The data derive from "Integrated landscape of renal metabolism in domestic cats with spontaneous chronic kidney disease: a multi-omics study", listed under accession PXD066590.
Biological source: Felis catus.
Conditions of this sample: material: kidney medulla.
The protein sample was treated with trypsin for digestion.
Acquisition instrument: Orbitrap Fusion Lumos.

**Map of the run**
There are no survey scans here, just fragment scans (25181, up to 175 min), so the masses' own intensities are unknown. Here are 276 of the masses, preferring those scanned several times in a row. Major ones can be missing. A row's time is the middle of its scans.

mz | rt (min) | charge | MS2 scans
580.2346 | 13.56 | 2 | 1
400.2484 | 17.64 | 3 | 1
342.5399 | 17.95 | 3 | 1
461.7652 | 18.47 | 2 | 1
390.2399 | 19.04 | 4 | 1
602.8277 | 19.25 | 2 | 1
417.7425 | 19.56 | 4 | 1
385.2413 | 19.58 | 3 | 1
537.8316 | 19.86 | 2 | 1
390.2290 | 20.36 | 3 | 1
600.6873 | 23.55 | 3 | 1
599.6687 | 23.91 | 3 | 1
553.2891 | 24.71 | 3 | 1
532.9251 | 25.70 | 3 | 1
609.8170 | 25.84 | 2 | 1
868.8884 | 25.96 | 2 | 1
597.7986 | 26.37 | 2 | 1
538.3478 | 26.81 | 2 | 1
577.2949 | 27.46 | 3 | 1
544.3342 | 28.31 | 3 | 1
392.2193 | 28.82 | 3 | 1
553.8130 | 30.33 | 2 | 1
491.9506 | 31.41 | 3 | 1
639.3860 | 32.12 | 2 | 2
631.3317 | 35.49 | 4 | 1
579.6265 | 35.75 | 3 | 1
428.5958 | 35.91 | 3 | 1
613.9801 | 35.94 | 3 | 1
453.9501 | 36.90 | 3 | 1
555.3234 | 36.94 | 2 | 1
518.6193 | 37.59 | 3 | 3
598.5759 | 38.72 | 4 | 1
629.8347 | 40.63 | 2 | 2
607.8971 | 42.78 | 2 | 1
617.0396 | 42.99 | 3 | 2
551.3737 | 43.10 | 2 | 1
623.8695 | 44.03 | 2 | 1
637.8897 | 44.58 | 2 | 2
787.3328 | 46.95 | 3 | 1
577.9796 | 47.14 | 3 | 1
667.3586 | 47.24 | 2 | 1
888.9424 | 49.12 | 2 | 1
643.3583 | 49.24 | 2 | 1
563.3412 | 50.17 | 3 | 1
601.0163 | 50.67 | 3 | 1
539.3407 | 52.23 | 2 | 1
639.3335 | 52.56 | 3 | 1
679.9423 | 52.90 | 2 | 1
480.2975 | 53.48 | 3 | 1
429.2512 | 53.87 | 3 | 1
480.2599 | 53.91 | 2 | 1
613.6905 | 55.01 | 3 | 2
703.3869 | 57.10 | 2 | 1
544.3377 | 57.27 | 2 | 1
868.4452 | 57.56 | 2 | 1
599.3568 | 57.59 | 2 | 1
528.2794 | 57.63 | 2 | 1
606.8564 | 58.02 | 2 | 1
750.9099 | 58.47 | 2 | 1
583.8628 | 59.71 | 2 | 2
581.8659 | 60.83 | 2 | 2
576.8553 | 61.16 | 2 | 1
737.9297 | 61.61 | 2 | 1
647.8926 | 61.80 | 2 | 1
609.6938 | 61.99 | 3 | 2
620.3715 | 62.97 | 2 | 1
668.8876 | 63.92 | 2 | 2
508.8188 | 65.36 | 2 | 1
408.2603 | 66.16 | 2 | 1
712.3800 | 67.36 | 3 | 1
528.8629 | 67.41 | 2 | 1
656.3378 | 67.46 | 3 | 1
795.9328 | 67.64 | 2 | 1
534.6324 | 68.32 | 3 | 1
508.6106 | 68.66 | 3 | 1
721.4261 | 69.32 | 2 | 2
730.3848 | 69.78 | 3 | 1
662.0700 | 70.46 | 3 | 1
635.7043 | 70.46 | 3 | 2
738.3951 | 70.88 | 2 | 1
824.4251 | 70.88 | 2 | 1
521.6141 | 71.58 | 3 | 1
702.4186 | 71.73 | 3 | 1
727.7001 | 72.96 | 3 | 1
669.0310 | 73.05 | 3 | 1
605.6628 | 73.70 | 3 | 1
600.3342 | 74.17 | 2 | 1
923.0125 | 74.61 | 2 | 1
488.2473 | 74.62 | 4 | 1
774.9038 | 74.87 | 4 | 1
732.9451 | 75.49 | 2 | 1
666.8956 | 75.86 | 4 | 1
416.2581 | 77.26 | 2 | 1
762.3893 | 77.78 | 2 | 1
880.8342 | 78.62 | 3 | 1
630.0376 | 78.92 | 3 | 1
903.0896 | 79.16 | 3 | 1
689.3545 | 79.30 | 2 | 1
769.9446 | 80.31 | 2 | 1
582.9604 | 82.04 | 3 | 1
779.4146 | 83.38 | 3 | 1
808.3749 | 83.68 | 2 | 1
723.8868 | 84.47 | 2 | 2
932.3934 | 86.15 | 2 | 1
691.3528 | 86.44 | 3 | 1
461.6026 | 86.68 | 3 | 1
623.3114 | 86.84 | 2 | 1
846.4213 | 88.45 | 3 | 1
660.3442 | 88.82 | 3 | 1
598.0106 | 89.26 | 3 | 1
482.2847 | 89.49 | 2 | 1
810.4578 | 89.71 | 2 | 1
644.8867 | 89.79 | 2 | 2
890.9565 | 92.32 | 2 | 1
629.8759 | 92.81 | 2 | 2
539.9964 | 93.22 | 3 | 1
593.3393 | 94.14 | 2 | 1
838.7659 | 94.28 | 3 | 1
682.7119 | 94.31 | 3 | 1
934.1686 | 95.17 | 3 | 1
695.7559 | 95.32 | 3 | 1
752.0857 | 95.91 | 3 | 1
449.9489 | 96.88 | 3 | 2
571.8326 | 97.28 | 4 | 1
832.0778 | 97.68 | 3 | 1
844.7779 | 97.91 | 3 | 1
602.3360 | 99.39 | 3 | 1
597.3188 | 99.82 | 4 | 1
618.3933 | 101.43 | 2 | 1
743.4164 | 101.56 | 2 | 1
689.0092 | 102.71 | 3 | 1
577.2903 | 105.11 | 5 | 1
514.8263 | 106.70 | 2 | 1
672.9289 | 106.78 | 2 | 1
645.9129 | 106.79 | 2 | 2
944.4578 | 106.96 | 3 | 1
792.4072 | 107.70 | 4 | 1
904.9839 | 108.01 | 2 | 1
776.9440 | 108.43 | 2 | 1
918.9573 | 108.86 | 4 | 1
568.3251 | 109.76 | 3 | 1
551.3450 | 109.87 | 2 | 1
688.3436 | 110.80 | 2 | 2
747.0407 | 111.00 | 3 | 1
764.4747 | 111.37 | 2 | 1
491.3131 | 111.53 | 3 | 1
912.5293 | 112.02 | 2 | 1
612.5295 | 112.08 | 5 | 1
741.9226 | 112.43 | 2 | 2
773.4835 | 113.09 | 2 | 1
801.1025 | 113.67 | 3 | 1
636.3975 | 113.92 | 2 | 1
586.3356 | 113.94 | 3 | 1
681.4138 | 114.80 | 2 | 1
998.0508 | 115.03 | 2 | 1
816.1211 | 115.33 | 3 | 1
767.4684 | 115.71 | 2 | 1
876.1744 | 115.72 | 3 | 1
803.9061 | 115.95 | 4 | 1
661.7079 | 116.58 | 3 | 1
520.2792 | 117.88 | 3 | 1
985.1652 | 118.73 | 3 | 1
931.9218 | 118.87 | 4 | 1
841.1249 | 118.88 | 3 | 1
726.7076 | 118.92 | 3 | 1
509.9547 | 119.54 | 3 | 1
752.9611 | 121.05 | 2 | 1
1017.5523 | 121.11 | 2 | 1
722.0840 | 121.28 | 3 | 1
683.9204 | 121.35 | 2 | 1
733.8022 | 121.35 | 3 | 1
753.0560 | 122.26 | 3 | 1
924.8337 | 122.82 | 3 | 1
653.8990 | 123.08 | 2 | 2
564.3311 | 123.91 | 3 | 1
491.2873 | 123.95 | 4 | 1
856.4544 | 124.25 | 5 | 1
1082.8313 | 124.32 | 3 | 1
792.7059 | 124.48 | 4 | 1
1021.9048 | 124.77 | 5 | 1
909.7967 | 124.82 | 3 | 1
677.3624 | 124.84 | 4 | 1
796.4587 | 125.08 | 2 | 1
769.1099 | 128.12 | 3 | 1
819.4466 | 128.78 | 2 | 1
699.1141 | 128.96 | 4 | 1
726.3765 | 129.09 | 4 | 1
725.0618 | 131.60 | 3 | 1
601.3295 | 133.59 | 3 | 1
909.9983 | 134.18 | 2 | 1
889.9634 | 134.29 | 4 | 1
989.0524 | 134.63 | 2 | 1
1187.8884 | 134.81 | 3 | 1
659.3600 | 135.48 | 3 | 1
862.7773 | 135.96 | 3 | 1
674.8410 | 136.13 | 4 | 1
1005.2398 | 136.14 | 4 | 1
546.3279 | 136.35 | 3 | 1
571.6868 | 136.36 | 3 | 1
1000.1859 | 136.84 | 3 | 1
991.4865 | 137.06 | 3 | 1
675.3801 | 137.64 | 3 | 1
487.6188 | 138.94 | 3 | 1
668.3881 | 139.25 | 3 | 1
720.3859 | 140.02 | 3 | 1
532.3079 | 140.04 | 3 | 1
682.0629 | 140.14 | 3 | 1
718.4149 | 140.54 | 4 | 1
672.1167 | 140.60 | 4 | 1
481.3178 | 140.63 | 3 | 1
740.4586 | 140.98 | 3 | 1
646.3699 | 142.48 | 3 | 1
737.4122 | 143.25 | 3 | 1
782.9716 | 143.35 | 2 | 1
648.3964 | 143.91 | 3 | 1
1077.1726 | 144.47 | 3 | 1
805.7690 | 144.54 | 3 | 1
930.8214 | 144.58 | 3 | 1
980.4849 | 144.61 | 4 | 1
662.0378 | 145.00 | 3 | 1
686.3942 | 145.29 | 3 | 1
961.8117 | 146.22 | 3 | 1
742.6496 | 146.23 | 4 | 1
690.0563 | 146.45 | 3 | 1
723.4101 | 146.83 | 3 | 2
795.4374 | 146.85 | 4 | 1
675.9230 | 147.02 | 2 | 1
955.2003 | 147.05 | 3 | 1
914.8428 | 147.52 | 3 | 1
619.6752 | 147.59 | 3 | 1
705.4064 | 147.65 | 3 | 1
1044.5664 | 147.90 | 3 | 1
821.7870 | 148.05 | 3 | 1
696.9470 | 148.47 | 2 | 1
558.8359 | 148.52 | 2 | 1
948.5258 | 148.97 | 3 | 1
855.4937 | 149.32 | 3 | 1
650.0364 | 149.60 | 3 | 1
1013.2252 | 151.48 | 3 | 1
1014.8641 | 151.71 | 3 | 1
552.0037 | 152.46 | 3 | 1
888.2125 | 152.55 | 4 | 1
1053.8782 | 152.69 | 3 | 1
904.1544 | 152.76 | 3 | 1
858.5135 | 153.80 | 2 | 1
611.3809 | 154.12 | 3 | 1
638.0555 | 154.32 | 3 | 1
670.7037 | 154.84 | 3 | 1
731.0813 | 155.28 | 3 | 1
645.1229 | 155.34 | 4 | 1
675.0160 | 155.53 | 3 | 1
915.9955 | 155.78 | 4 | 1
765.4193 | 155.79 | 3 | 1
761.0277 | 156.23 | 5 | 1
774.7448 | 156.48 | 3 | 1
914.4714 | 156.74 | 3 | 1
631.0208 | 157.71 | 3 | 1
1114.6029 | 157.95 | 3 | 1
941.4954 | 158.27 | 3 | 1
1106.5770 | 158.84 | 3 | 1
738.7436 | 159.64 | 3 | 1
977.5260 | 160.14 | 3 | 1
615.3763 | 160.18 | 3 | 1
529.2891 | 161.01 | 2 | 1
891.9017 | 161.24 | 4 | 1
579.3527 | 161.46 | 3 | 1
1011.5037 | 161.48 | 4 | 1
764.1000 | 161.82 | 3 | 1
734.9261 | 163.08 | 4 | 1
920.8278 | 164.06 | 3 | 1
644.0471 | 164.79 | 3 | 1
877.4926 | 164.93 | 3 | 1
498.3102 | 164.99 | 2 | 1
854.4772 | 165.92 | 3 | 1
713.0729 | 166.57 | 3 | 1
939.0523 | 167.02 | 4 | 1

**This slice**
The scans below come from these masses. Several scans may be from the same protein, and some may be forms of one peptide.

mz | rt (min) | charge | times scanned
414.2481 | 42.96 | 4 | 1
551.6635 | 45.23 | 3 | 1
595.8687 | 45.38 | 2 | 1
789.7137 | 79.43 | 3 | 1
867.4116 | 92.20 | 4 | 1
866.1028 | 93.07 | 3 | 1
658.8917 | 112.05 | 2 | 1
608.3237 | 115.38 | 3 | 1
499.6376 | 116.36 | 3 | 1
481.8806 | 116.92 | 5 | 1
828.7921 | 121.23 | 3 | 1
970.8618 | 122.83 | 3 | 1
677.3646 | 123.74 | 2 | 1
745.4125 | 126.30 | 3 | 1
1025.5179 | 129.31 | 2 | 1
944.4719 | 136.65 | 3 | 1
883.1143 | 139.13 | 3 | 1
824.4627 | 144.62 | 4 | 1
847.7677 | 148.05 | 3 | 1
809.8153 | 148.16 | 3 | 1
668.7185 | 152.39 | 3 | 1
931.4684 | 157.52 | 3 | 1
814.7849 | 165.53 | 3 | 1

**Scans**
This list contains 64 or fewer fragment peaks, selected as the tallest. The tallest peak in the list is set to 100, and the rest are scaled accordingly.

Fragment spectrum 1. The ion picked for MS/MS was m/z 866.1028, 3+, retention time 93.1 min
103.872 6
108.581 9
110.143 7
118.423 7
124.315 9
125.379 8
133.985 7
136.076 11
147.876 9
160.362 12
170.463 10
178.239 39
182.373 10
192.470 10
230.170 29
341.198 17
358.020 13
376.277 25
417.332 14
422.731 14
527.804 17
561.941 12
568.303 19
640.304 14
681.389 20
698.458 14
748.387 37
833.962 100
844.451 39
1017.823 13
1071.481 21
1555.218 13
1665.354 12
Likeliest peptide: [+229.1629]-NSHLYPLIETQYC[+57.0215]PC[+57.0215]DK[+229.1629] - probable
Source protein: Thrombospondin type 1 domain containing 7A (THSD7A, A0ABI7W173)
Peak labels: 844.451: b_5+, 748.387: y_4+, 230.170: cleaved tag, 376.277: y_1+, 1071.481: y_6+, 681.389: b_4+, 568.303: b_3+, 341.198: b_4++, 527.804: b_7++, 422.731: b_5++, 136.076: imm Y

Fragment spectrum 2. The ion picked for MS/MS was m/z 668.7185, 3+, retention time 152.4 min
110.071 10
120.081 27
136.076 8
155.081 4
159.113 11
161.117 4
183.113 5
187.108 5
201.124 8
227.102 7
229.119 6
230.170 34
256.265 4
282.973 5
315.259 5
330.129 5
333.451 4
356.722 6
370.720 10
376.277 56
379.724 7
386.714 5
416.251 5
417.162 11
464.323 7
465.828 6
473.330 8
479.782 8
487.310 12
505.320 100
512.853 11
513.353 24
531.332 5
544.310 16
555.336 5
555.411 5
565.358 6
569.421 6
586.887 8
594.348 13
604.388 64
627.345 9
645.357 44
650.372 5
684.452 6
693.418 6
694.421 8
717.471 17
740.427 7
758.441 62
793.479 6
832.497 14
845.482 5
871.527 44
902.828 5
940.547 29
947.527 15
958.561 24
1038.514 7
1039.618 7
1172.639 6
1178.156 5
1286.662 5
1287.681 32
Likeliest peptide: [+229.1629]-WQTLLSVDDLVEK[+229.1629] - confident
Source protein: N-acetylglucosamine-6-sulfatase (GNS, A0ABI7XYQ8)
Peak labels: 505.320: y_2+, 604.388: y_3+, 758.441: b_4+, 376.277: y_1+, 871.527: b_5+, 645.357: b_3+, 230.170: cleaved tag, 1287.681: b_9+, 940.547: b_6-H2O+, 958.561: b_6+, 717.471: y_4+, 544.310: b_2+, 947.527: y_6+, 832.497: y_5+, 487.310: y_2-H2O+, 417.162: int SVDD, 159.113: int SV-CO, 627.345: b_3-H2O+, 201.124: int LS, 740.427: b_4-H2O+, 1039.618: b_7-H2O+, 229.119: int DL, 187.108: int SV, 416.251: b_1+, 330.129: int VDD, 183.113: int LS-H2O

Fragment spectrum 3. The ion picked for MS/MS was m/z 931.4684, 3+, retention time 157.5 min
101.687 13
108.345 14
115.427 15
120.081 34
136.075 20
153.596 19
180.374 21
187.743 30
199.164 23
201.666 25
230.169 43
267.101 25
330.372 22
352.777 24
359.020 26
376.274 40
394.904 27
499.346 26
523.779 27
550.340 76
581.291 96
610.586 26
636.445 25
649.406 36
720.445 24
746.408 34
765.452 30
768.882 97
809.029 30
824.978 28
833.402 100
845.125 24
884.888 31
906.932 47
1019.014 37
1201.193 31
Likeliest peptide: [+229.1629]-VRGPEYDDFLDEFMEAVSSK[+229.1629] - probable
Source protein: Malic enzyme (ME1, A0ABI7X4M8)
Peak labels: 833.402: b_12++, 768.882: b_11++, 581.291: b_8++, 550.340: y_3+, 906.932: b_13++, 230.169: cleaved tag, 376.274: y_1+, 649.406: y_4+, 120.081: imm F, 523.779: b_7++, 720.445: y_5+, 136.075: imm Y

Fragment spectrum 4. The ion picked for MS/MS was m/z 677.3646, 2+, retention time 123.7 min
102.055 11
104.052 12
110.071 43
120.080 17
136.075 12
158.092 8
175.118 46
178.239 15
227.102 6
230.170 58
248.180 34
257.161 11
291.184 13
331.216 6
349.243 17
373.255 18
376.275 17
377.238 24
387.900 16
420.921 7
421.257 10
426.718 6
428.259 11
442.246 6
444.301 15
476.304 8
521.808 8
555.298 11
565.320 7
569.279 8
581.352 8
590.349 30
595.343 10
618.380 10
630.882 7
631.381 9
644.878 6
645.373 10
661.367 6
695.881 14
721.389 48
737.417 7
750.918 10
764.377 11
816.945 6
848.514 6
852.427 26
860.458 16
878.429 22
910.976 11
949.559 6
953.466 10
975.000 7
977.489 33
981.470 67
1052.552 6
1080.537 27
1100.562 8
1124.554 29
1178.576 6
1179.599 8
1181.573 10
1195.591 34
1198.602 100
Likeliest peptide: [+229.1629]-FVNMMEVVR - confident
Source protein: Glutathione hydrolase (GGT1, A0ABI7Z0N0)
Peak labels: 981.470: b_6+, 230.170: cleaved tag, 721.389: b_4+, 175.118: y_1+, 977.489: y_8+, 590.349: b_3+, 1080.537: b_7+, 852.427: b_5+, 377.238: b_1+, 373.255: y_3+, 120.080: imm F, 349.243: a_1+, 104.052: imm M, 102.055: imm E, 257.161: y_2-NH3+, 764.377: y_6+, 476.304: b_2+, 158.092: y_1-NH3+, 1179.599: b_8+

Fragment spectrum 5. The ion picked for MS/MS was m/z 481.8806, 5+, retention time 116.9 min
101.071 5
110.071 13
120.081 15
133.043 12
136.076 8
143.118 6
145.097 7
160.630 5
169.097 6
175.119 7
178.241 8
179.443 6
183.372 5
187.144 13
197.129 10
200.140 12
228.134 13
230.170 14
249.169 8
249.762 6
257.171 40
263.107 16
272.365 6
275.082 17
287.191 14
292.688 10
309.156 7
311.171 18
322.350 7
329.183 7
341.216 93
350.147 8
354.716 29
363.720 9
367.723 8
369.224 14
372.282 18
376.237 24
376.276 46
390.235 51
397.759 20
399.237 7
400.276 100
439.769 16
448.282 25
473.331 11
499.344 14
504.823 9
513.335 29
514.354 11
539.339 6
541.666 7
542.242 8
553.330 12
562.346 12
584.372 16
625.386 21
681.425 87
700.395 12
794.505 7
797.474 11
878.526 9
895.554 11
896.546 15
Likeliest peptide: [+229.1629]-GLPQTAVC[+57.0215]NLNITLPAHK[+229.1629] - confident
Source protein: Ankyrin 3 (ANK3, A0ABI7YNX8)
Peak labels: 400.276: b_2+, 341.216: y_4++, 681.425: y_4+, 376.276: y_1+, 257.171: y_2++, 513.335: y_2+, 448.282: y_6++, 625.386: b_4+, 397.759: y_5++, 311.171: int NIT-H2O, 372.282: a_2+, 275.082: int C[+57.0215]N, 584.372: y_3+, 439.769: y_6-NH3++, 896.546: b_7+, 287.191: b_1+, 230.170: cleaved tag, 228.134: int NL, 110.071: imm H, 133.043: imm C(cam), 200.140: int NL-CO, 553.330: y_8-NH3++, 797.474: b_6+, 895.554: y_6+, 292.688: y_3++, 504.823: y_7++, 878.526: b_7-H2O+, 794.505: y_5+, 329.183: int NIT, 169.097: int PA, 101.071: imm Q

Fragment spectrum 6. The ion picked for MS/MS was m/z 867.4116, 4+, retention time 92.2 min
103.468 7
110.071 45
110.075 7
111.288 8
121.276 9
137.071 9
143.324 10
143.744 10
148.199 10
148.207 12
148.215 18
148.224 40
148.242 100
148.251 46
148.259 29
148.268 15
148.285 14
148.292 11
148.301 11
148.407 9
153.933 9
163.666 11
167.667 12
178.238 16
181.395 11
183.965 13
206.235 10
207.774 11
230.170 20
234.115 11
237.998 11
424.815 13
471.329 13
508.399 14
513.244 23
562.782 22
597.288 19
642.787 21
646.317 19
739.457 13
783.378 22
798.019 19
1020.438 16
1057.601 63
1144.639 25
Likeliest peptide: [+229.1629]-GAGAC[+57.0215]HGQGVC[+57.0215]PC[+57.0215]SGDGVTQHSPPLLFDLSR - possible
Source protein: Sulfatase N-terminal domain-containing protein (ARSD, A0ABI7VXI5), if the peptide is right
Peak labels: 1057.601: y_9+, 110.071: imm H, 1144.639: y_10+, 513.244: b_9++, 562.782: b_10++, 783.378: b_6+, 642.787: b_11++, 230.170: cleaved tag, 646.317: b_5+, 1020.438: b_19-H2O++

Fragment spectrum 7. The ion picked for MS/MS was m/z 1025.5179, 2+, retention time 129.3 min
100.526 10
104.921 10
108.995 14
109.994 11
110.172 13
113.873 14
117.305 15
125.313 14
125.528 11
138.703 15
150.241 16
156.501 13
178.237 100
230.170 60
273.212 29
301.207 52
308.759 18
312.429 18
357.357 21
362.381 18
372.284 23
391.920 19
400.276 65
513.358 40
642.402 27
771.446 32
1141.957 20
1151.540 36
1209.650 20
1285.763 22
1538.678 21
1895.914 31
Likeliest peptide: [+229.1629]-AVIEEQPALC[+57.0215]EVFC[+57.0215]R - probable
Source protein: Glutathione hydrolase (GGT1, A0ABI7Z0N0)
Peak labels: 400.276: b_2+, 230.170: cleaved tag, 301.207: b_1+, 513.358: b_3+, 1151.540: y_9+, 771.446: b_5+, 273.212: a_1+, 642.402: b_4+, 372.284: a_2+

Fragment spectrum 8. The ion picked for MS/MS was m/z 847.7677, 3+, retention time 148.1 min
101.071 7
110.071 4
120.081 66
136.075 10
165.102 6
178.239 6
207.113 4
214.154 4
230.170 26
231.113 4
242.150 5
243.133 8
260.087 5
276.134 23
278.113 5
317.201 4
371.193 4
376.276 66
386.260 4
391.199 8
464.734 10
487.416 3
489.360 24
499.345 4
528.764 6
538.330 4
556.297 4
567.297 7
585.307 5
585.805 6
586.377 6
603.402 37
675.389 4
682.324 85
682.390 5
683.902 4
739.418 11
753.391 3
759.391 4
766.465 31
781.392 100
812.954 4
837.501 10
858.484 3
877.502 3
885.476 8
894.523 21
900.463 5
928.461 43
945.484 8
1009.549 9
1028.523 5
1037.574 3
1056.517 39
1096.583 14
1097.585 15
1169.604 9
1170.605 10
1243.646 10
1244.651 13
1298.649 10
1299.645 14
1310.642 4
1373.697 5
Likeliest peptide: [+229.1629]-SSYDVFQLEFSDGAYNIK[+229.1629] - confident
Source protein: Fascin (FSCN1, A0ABI7WIB7)
Peak labels: 781.392: b_5+, 682.324: b_4+, 376.276: y_1+, 120.081: imm F, 928.461: b_6+, 1056.517: b_7+, 603.402: y_3+, 766.465: y_4+, 230.170: cleaved tag, 489.360: y_2+, 276.134: int FQ, 894.523: y_6+, 1097.585: y_8+ isotope, 1299.645: b_9+ isotope, 1096.583: y_8+, 1244.651: y_9+ isotope, 1298.649: b_9+, 1170.605: b_8+ isotope, 136.075: imm Y, 837.501: y_5+, 1243.646: y_9+, 1009.549: y_7+, 1169.604: b_8+, 243.133: int LE, 391.199: int YNI, 567.297: b_3+, 101.071: imm Q, 586.377: y_3-NH3+, 260.087: int SDG, 900.463: a_6+, 278.113: int YN, 1028.523: a_7+, 242.150: int QL, 371.193: int QLE, 317.201: b_1+, 214.154: int QL-CO, 877.502: y_6-NH3+

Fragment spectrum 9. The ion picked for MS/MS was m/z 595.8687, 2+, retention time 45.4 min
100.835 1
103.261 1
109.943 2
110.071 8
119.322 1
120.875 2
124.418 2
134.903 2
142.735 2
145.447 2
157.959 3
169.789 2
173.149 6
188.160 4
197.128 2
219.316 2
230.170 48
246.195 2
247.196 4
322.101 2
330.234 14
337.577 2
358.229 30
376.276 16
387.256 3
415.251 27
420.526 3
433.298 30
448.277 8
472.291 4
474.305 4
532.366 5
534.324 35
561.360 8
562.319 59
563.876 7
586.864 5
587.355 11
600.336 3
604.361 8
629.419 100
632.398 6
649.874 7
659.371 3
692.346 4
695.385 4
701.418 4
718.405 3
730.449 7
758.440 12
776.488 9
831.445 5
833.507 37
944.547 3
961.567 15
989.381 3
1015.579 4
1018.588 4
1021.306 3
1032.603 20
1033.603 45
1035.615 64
Likeliest peptide: [+229.1629]-QGFPVGK[+229.1629] - confident
Source protein: Glutathione hydrolase (GGT1, A0ABI7Z0N0)
Peak labels: 629.419: y_4+, 562.319: b_3+, 230.170: cleaved tag, 833.507: y_6+, 534.324: a_3+, 433.298: y_2+, 358.229: b_1+, 415.251: b_2+, 376.276: y_1+, 330.234: a_1+, 758.440: b_5+, 587.355: prec-NH3++, 776.488: y_5+, 730.449: a_5+, 532.366: y_3+, 586.864: prec-H2O++, 659.371: b_4+, 387.256: a_2+, 197.128: int PV

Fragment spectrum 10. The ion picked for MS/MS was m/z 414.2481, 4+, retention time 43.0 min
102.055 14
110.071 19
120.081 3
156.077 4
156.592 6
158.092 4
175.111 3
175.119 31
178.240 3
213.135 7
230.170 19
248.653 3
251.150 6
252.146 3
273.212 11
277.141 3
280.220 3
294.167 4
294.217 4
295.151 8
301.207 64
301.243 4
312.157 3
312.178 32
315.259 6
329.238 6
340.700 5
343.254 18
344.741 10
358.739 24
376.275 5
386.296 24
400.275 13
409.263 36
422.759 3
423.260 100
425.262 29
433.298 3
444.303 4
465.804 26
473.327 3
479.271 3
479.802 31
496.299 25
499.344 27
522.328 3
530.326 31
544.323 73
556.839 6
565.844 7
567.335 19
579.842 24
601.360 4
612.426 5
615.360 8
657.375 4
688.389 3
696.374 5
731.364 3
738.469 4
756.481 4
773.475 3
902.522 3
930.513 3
Likeliest peptide: [+229.1629]-K[+229.1629]EELEAALHR - confident
Source protein: Keratin, type II cytoskeletal 7 (KRT7, A0ABI8AL73) (or a close relative)
Peak labels: 423.260: b_3++, 544.323: b_5++, 312.178: y_2+, 175.119: y_1+, 479.802: b_4++, 425.262: y_3+, 496.299: y_4+, 579.842: b_6++, 358.739: b_2++, 230.170: cleaved tag, 567.335: y_5+, 110.071: imm H, 102.055: imm E, 615.360: b_7++, 295.151: y_2-NH3+, 213.135: y_3++, 156.592: y_2++, 251.150: int LH, 696.374: y_6+, 158.092: y_1-NH3+, 294.217: b_1++, 294.167: y_2-H2O+, 248.653: y_4++, 479.271: y_4-NH3+

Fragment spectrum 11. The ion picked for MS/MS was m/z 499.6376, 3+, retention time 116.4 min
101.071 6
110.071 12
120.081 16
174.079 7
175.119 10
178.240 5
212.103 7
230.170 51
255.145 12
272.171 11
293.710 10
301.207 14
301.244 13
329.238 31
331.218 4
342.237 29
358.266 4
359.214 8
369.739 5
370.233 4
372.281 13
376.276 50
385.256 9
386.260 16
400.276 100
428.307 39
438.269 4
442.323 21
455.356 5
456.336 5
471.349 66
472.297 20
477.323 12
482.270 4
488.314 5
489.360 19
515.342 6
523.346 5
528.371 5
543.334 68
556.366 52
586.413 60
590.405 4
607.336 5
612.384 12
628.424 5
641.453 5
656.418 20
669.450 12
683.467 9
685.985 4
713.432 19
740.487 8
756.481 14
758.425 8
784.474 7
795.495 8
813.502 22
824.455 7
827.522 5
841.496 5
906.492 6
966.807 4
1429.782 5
Likeliest peptide: [+229.1629]-EIAIQTNLLPR - confident
Source protein: Podocalyxin (PODXL, A0ABI7WQR9)
Peak labels: 543.334: b_3+, 230.170: cleaved tag, 656.418: b_4+, 472.297: b_2+, 713.432: y_6+, 756.481: a_5+, 612.384: y_5+, 255.145: y_2-NH3+, 272.171: y_2+, 175.119: y_1+, 385.256: y_3+, 359.214: b_1+, 824.455: y_7-NH3+, 784.474: b_5+, 101.071: imm Q, 515.342: a_3+, 841.496: y_7+, 628.424: a_4+, 438.269: int NLLP, 331.218: a_1+

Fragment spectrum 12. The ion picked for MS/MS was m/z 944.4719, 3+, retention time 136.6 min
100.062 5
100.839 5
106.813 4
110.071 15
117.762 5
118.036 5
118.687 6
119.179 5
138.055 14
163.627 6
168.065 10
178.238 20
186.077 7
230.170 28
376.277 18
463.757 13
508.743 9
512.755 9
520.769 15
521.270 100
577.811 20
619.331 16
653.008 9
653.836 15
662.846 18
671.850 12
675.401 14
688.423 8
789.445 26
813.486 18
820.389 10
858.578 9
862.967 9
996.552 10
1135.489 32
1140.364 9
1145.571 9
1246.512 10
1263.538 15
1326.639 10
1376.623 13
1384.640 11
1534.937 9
Likeliest peptide: [+229.1629]-INAFNHDITSLIQGEESVGEGESR - probable
Source protein: Interferon-induced GTP-binding protein Mx1 (MX1, A0ABI7XYM1)
Peak labels: 521.270: b_7++, 1135.489: y_11+, 230.170: cleaved tag, 789.445: b_5+, 577.811: b_8++, 662.846: b_10-H2O++, 619.331: b_9-H2O++, 110.071: imm H, 1263.538: y_12+, 675.401: b_4+, 1376.623: y_13+, 463.757: b_6++, 671.850: b_10++, 1246.512: y_12-NH3+, 820.389: y_8+, 512.755: b_7-NH3++

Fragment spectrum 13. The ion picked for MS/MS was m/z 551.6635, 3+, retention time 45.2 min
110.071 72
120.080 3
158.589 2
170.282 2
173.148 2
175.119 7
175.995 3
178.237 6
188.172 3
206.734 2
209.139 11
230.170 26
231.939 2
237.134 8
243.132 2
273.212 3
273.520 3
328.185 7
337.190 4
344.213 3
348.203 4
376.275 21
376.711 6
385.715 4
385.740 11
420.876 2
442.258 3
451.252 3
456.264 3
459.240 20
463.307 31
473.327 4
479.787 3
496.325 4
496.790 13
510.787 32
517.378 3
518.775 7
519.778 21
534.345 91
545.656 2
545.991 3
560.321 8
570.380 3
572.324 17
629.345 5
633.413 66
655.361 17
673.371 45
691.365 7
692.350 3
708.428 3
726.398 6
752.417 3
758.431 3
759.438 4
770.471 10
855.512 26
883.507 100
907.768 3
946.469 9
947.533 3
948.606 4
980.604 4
Likeliest peptide: [+229.1629]-NDITPLHVASK[+229.1629] - confident
Source protein: Ankyrin 3 (ANK3, A0ABI7YNX8)
Peak labels: 883.507: b_6+, 534.345: y_3+, 110.071: imm H, 633.413: y_4+, 673.371: b_4+, 510.787: b_7++, 463.307: y_2+, 230.170: cleaved tag, 855.512: a_6+, 376.275: y_1+, 459.240: b_2+, 655.361: b_4-H2O+, 572.324: b_3+, 209.139: int HV-CO, 385.740: y_5++, 770.471: y_5+, 560.321: b_8++, 237.134: int HV, 348.203: int PLH, 980.604: y_7+, 344.213: b_1+, 545.991: prec-NH3+++, 752.417: b_5-H2O+, 545.656: prec-H2O+++

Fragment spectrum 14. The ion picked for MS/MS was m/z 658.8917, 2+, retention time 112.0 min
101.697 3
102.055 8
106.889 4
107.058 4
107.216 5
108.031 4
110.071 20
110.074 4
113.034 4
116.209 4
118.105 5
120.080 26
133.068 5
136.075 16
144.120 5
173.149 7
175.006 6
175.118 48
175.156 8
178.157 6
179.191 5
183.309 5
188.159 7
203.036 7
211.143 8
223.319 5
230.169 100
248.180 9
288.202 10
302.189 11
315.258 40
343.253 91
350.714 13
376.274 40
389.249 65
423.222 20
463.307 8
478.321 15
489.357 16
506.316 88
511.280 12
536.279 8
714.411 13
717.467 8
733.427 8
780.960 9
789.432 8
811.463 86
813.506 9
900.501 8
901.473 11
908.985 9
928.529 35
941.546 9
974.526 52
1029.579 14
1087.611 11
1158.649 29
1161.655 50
Likeliest peptide: [+229.1629]-LYPPLDTIR - confident
Source protein: Malic enzyme (ME1, A0ABI7X4M8)
Peak labels: 230.169: cleaved tag, 343.253: b_1+, 506.316: b_2+, 811.463: y_7+, 389.249: y_3+, 974.526: y_8+, 175.118: y_1+, 315.258: a_1+, 928.529: b_6+, 423.222: int PPLD, 136.075: imm Y, 478.321: a_2+, 1029.579: b_7+, 714.411: y_6+, 288.202: y_2+, 813.506: b_5+, 211.143: int PL

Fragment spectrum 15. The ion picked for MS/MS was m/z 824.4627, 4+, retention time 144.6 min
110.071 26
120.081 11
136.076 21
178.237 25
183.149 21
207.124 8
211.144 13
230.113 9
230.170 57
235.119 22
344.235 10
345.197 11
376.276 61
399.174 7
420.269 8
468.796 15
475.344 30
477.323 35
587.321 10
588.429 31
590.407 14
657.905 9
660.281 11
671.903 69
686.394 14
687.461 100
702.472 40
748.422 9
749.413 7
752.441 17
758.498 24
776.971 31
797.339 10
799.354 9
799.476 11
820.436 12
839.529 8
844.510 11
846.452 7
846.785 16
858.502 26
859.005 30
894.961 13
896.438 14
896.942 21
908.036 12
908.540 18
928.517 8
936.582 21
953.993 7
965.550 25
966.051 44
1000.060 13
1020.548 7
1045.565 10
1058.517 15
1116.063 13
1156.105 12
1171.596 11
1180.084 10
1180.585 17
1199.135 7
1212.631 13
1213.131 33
Likeliest peptide: [+229.1629]-DIEVLEGK[+229.1629]PIYVDC[+57.0215]YGNLAPLTK[+229.1629] - confident
Source protein: Ankyrin 3 (ANK3, A0ABI7YNX8)
Peak labels: 687.461: y_4+, 671.903: b_8++, 376.276: y_1+, 230.170: cleaved tag, 966.051: b_13++ isotope, 477.323: y_2+, 1213.131: b_17++ isotope, 776.971: b_10++, 859.005: b_11++ isotope, 858.502: b_11++, 965.550: b_13++, 758.498: y_5+, 136.076: imm Y, 183.149: int PI-CO, 908.540: b_12++ isotope, 686.394: b_4+, 590.407: y_3+, 1212.631: b_17++, 211.144: int PI, 908.036: b_12++, 799.476: b_5+, 345.197: b_1+, 1045.565: b_14++, 344.235: y_4++, 587.321: b_3+, 928.517: b_6+

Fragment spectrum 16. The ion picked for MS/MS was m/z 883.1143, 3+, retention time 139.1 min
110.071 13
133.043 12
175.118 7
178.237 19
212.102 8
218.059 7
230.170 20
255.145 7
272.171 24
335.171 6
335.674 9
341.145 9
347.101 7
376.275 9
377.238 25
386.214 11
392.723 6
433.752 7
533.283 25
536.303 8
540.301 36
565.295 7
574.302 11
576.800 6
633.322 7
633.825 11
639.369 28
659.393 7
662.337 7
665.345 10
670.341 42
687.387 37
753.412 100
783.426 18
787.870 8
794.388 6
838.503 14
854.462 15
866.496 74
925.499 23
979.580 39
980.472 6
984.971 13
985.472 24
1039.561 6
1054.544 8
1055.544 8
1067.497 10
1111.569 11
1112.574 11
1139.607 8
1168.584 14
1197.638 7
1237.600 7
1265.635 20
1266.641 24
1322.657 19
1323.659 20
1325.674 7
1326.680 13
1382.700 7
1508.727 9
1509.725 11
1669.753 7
Likeliest peptide: [+229.1629]-FYVNLLC[+57.0215]GEGPGGEAALHFNPR - confident
Source protein: Galectin (A0ABI8AAP9)
Peak labels: 753.412: b_4+, 866.496: b_5+, 670.341: y_5+, 979.580: b_6+, 540.301: b_2+, 639.369: b_3+, 377.238: b_1+, 533.283: y_4+, 1266.641: y_12+ isotope, 272.171: y_2+, 925.499: y_8+, 230.170: cleaved tag, 1265.635: y_12+, 1323.659: y_13+ isotope, 1322.657: y_13+, 783.426: y_6+, 854.462: y_7+, 838.503: a_5+, 1168.584: y_11+, 110.071: imm H, 133.043: imm C(cam), 1112.574: y_10+ isotope, 386.214: y_3+, 1509.725: y_15+ isotope, 1111.569: y_10+, 633.825: y_12++ isotope, 335.674: y_5++, 341.145: int GEGP, 1508.727: y_15+, 1055.544: y_9+ isotope, 1054.544: y_9+, 1139.607: b_7+, 212.102: int NP, 633.322: y_12++, 1382.700: b_10+, 218.059: int C[+57.0215]G, 175.118: y_1+, 255.145: y_2-NH3+, 1325.674: b_9+, 347.101: int C[+57.0215]GE

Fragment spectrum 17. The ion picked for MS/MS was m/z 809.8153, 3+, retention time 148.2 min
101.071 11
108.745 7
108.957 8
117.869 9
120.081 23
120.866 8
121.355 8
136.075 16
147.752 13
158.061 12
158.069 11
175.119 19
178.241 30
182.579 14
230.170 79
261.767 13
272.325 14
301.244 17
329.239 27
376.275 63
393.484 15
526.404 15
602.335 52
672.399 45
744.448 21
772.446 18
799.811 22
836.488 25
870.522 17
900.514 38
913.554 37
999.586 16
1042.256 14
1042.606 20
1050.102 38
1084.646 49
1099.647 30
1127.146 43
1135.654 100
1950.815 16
Likeliest peptide: [+229.1629]-VSADLGVK[+229.1629]DSLQQLLGAVR - probable
Source protein: Sepiapterin reductase (SPR, A0ABI7XKL8)
Peak labels: 230.170: cleaved tag, 602.335: b_4+, 1084.646: y_10+, 672.399: b_9++, 900.514: b_13++, 1050.102: y_18++, 913.554: y_15++, 329.239: b_1+, 836.488: b_12++, 744.448: a_6+, 175.119: y_1+, 772.446: b_6+, 301.244: a_1+, 101.071: imm Q

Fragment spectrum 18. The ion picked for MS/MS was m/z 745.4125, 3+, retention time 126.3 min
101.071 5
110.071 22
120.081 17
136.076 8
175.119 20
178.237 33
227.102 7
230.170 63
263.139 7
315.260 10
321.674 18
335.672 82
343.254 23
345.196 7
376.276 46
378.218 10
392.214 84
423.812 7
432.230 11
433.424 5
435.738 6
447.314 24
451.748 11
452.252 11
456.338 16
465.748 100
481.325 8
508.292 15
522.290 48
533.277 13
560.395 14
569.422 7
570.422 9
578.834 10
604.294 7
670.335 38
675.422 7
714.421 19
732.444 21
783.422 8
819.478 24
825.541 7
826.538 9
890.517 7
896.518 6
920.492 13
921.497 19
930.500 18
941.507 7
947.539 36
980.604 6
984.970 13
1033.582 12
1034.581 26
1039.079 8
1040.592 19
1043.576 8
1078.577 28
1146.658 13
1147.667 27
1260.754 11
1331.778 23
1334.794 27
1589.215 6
Likeliest peptide: [+229.1629]-SDTHIFIIMGASGDLAK[+229.1629] - confident
Source protein: Glucose-6-phosphate 1-dehydrogenase (G6PD, A0ABI7VT50)
Peak labels: 465.748: b_6++, 392.214: b_5++, 335.672: b_4++, 230.170: cleaved tag, 522.290: b_7++, 376.276: y_1+, 670.335: b_4+, 947.539: y_8+, 1078.577: y_9+, 819.478: y_6+, 447.314: y_2+, 110.071: imm H, 732.444: y_5+, 120.081: imm F, 560.395: y_3+, 533.277: b_3+, 432.230: b_2+, 578.834: b_8++, 783.422: b_5+, 1043.576: b_7+, 890.517: y_7+, 675.422: y_4+
Probable co-eluting peptide: [+229.1629]-LLLGAGAVAYGVR (2+, m/z 744.96): 175.119: y_1+, 456.338: b_2+, 569.422: b_3+, 825.541: b_7+, 920.492: y_10+, 1033.582: y_11+, 1146.658: y_12+

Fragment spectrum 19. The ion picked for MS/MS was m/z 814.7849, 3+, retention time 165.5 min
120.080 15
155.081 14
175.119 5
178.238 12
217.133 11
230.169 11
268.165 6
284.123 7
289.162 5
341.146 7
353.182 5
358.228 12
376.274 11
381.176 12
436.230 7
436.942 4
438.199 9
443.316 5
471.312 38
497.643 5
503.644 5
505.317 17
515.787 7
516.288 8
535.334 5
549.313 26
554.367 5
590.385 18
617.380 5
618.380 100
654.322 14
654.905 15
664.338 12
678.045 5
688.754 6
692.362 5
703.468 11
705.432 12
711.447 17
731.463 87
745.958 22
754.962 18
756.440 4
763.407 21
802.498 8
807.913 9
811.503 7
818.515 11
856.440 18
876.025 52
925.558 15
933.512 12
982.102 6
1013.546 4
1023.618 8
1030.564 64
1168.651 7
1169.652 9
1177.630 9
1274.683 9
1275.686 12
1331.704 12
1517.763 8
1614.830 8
Likeliest peptide: [+229.1629]-GALFLPPGEGPFPGIVDLFGGR - confident
Source protein: Acyl-coenzyme A amino acid N-acyltransferase 2-like (MRPL50, A0ABI7WL16)
Peak labels: 618.380: b_4+, 731.463: b_5+, 1030.564: y_10+, 471.312: b_3+, 549.313: y_5+, 763.407: y_7+, 856.440: y_17++, 590.385: a_4+, 120.080: imm F, 155.081: int PG, 664.338: y_6+, 1331.704: y_13+, 933.512: y_9+, 1275.686: y_12+ isotope, 358.228: b_2+, 381.176: int PPGE, 230.169: cleaved tag, 703.468: a_5+, 1274.683: y_12+, 1169.652: b_10+ isotope, 438.199: int PPGEG, 1177.630: y_11+, 807.913: y_16++, 516.288: y_10++ isotope, 1517.763: y_15+, 1614.830: y_16+, 341.146: int PGEG, 515.787: y_10++, 1168.651: b_10+, 284.123: int PGE, 436.230: y_4+, 268.165: int PGI, 289.162: y_3+, 443.316: a_3+, 175.119: y_1+, 1013.546: y_10-NH3+

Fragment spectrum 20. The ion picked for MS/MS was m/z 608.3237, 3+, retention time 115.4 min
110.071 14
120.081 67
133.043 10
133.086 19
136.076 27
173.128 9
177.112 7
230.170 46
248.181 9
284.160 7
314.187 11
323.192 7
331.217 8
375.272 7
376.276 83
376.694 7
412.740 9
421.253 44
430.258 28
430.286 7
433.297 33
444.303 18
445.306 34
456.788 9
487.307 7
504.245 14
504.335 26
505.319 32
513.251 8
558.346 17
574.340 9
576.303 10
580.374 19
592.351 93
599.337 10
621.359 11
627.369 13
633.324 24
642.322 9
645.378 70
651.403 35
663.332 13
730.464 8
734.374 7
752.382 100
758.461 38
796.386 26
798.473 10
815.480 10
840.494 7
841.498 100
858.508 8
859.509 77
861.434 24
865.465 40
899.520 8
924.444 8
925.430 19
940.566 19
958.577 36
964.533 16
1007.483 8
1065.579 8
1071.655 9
Likeliest peptide: [+229.1629]-SVC[+57.0215]GYQTFFAGK[+229.1629] - confident
Source protein: N-acetylglucosamine-6-sulfatase (GNS, A0ABI7XYQ8)
Peak labels: 376.276: y_1+, 120.081: imm F, 230.170: cleaved tag, 651.403: y_4+, 433.297: y_2+, 136.076: imm Y, 796.386: b_5+, 504.335: y_3+, 633.324: b_4+, 133.043: imm C(cam), 576.303: b_3+, 798.473: y_5+, 1007.483: b_7-H2O+, 899.520: y_6+, 924.444: b_6+, 487.307: y_3-NH3+

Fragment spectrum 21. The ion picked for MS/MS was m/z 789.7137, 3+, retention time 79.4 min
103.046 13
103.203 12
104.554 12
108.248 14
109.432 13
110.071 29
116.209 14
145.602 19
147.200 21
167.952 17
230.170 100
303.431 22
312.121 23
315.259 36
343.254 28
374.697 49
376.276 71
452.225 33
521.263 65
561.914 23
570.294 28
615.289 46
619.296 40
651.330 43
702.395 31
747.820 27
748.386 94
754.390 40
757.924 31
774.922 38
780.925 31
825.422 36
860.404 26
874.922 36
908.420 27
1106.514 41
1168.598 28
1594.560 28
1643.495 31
Relative to scan 1, this peptide measures about 229.17 Da lighter. Shared peaks include scan 1's y_1+ and y_4+. Shifted by that mass: that scan's b_4+ to 452.225, b_5+ to 615.289.
Likeliest peptide: NSHLYPLIETQYC[+57.0215]PC[+57.0215]DK[+229.1629] - confident
Source protein: Thrombospondin type 1 domain containing 7A (THSD7A, A0ABI7W173)
Peak labels: 230.170: cleaved tag, 748.386: y_4+, 376.276: y_1+, 374.697: y_4++, 615.289: b_5+, 651.330: y_3+, 825.422: b_7+, 452.225: b_4+, 110.071: imm H, 1168.598: b_10+, 908.420: y_5+

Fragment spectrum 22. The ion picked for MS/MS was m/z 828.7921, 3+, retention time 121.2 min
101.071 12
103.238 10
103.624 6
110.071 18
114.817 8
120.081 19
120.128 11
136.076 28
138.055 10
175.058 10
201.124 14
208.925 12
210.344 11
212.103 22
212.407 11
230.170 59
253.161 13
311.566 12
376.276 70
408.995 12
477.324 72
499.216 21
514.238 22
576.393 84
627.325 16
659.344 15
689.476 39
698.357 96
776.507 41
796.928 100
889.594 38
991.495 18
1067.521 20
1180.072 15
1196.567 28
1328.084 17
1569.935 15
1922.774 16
Likeliest peptide: RNQDLAPNSAEQASILSLVTK[+229.1629] - confident
Source protein: DZF domain-containing protein (ILF2, A0ABI7WRK6)
Peak labels: 698.357: b_6+, 576.393: y_3+, 477.324: y_2+, 376.276: y_1+, 230.170: cleaved tag, 776.507: y_5+, 689.476: y_4+, 889.594: y_6+, 1196.567: b_11+, 212.103: int PN, 514.238: b_4+, 499.216: int PNSAE, 1067.521: b_10+, 627.325: b_5+, 201.124: int SI, 101.071: imm Q

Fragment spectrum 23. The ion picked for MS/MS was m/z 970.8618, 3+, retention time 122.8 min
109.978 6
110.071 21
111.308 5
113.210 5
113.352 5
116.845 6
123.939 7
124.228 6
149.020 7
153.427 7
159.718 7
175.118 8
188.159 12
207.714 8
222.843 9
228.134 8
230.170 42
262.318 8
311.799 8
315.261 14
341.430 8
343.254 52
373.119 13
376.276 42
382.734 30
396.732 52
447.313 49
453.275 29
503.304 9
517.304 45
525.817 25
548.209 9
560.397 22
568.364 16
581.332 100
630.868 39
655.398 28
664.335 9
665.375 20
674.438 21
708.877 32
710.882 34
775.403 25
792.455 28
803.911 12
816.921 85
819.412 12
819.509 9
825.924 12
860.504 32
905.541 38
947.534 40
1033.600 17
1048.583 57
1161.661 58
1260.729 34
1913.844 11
Likeliest peptide: [+229.1629]-IPQSHIQQVC[+57.0215]ETVLTSGENLAK[+229.1629] - confident
Source protein: Glutathione S-transferase LANCL1 (LANCL1, A0ABI7Z5W9)
Peak labels: 581.332: b_8++, 816.921: b_12-H2O++, 1161.661: b_8+, 1048.583: y_8+, 396.732: b_5++, 343.254: b_1+, 447.313: y_2+, 517.304: b_7++, 376.276: y_1+, 230.170: cleaved tag, 947.534: y_7+, 630.868: b_9++, 905.541: b_6+, 1260.729: b_9+, 710.882: b_10++, 860.504: y_6+, 453.275: b_6++, 655.398: b_4+, 792.455: b_5+, 775.403: b_11++, 560.397: y_3+, 110.071: imm H, 674.438: y_4+, 1033.600: b_7+, 568.364: b_3+, 315.261: a_1+, 825.924: b_12++, 228.134: int QV

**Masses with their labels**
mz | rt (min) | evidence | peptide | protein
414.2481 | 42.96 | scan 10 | [+229.1629]-K[+229.1629]EELEAALHR | KRT7 (or a close relative)
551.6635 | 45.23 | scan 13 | [+229.1629]-NDITPLHVASK[+229.1629] | ANK3
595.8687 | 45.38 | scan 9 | [+229.1629]-QGFPVGK[+229.1629] | GGT1
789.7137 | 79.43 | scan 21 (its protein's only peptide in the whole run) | NSHLYPLIETQYC[+57.0215]PC[+57.0215]DK[+229.1629] | THSD7A (rests on one peptide)
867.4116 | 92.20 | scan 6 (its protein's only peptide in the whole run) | [+229.1629]-GAGAC[+57.0215]HGQGVC[+57.0215]PC[+57.0215]SGDGVTQHSPPLLFDLSR (uncertain) | ARSD, if the peptide is right (rests on one peptide)
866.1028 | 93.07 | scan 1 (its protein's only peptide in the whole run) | [+229.1629]-NSHLYPLIETQYC[+57.0215]PC[+57.0215]DK[+229.1629] | THSD7A (rests on one peptide)
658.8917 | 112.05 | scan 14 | [+229.1629]-LYPPLDTIR | ME1
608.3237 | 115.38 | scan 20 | [+229.1629]-SVC[+57.0215]GYQTFFAGK[+229.1629] | GNS
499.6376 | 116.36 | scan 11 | [+229.1629]-EIAIQTNLLPR | PODXL
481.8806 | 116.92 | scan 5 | [+229.1629]-GLPQTAVC[+57.0215]NLNITLPAHK[+229.1629] | ANK3
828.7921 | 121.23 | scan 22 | RNQDLAPNSAEQASILSLVTK[+229.1629] | ILF2
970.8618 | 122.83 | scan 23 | [+229.1629]-IPQSHIQQVC[+57.0215]ETVLTSGENLAK[+229.1629] | LANCL1
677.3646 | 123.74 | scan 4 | [+229.1629]-FVNMMEVVR | GGT1
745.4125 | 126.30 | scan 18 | [+229.1629]-SDTHIFIIMGASGDLAK[+229.1629] | G6PD
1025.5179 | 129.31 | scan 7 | [+229.1629]-AVIEEQPALC[+57.0215]EVFC[+57.0215]R | GGT1
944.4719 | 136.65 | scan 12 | [+229.1629]-INAFNHDITSLIQGEESVGEGESR | MX1
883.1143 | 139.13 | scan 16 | [+229.1629]-FYVNLLC[+57.0215]GEGPGGEAALHFNPR | Galectin (A0ABI8AAP9)
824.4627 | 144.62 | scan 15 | [+229.1629]-DIEVLEGK[+229.1629]PIYVDC[+57.0215]YGNLAPLTK[+229.1629] | ANK3
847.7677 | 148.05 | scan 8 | [+229.1629]-SSYDVFQLEFSDGAYNIK[+229.1629] | FSCN1
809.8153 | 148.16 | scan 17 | [+229.1629]-VSADLGVK[+229.1629]DSLQQLLGAVR | SPR
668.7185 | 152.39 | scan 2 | [+229.1629]-WQTLLSVDDLVEK[+229.1629] | GNS
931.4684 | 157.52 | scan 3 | [+229.1629]-VRGPEYDDFLDEFMEAVSSK[+229.1629] | ME1
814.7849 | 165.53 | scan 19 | [+229.1629]-GALFLPPGEGPFPGIVDLFGGR | MRPL50

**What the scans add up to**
- Scans 2 and 20: 2 peptides of N-acetylglucosamine-6-sulfatase (GNS, A0ABI7XYQ8). These scans cover residues 139-150 and 294-306 of its 553 residues.
- Scans 3 and 14: 2 peptides of Malic enzyme (ME1, A0ABI7X4M8). These scans cover residues 228-247 and 511-519 of its 584 residues.
- Scans 4, 7 and 9: 3 peptides of Glutathione hydrolase (GGT1, A0ABI7Z0N0). These scans cover residues 165-171, 182-196 and 334-342 of its 568 residues.
- Scans 5, 13 and 15: 3 peptides of Ankyrin 3 (ANK3, A0ABI7YNX8). These scans cover residues 250-260, 1336-1358 and 1403-1420 of its 1849 residues.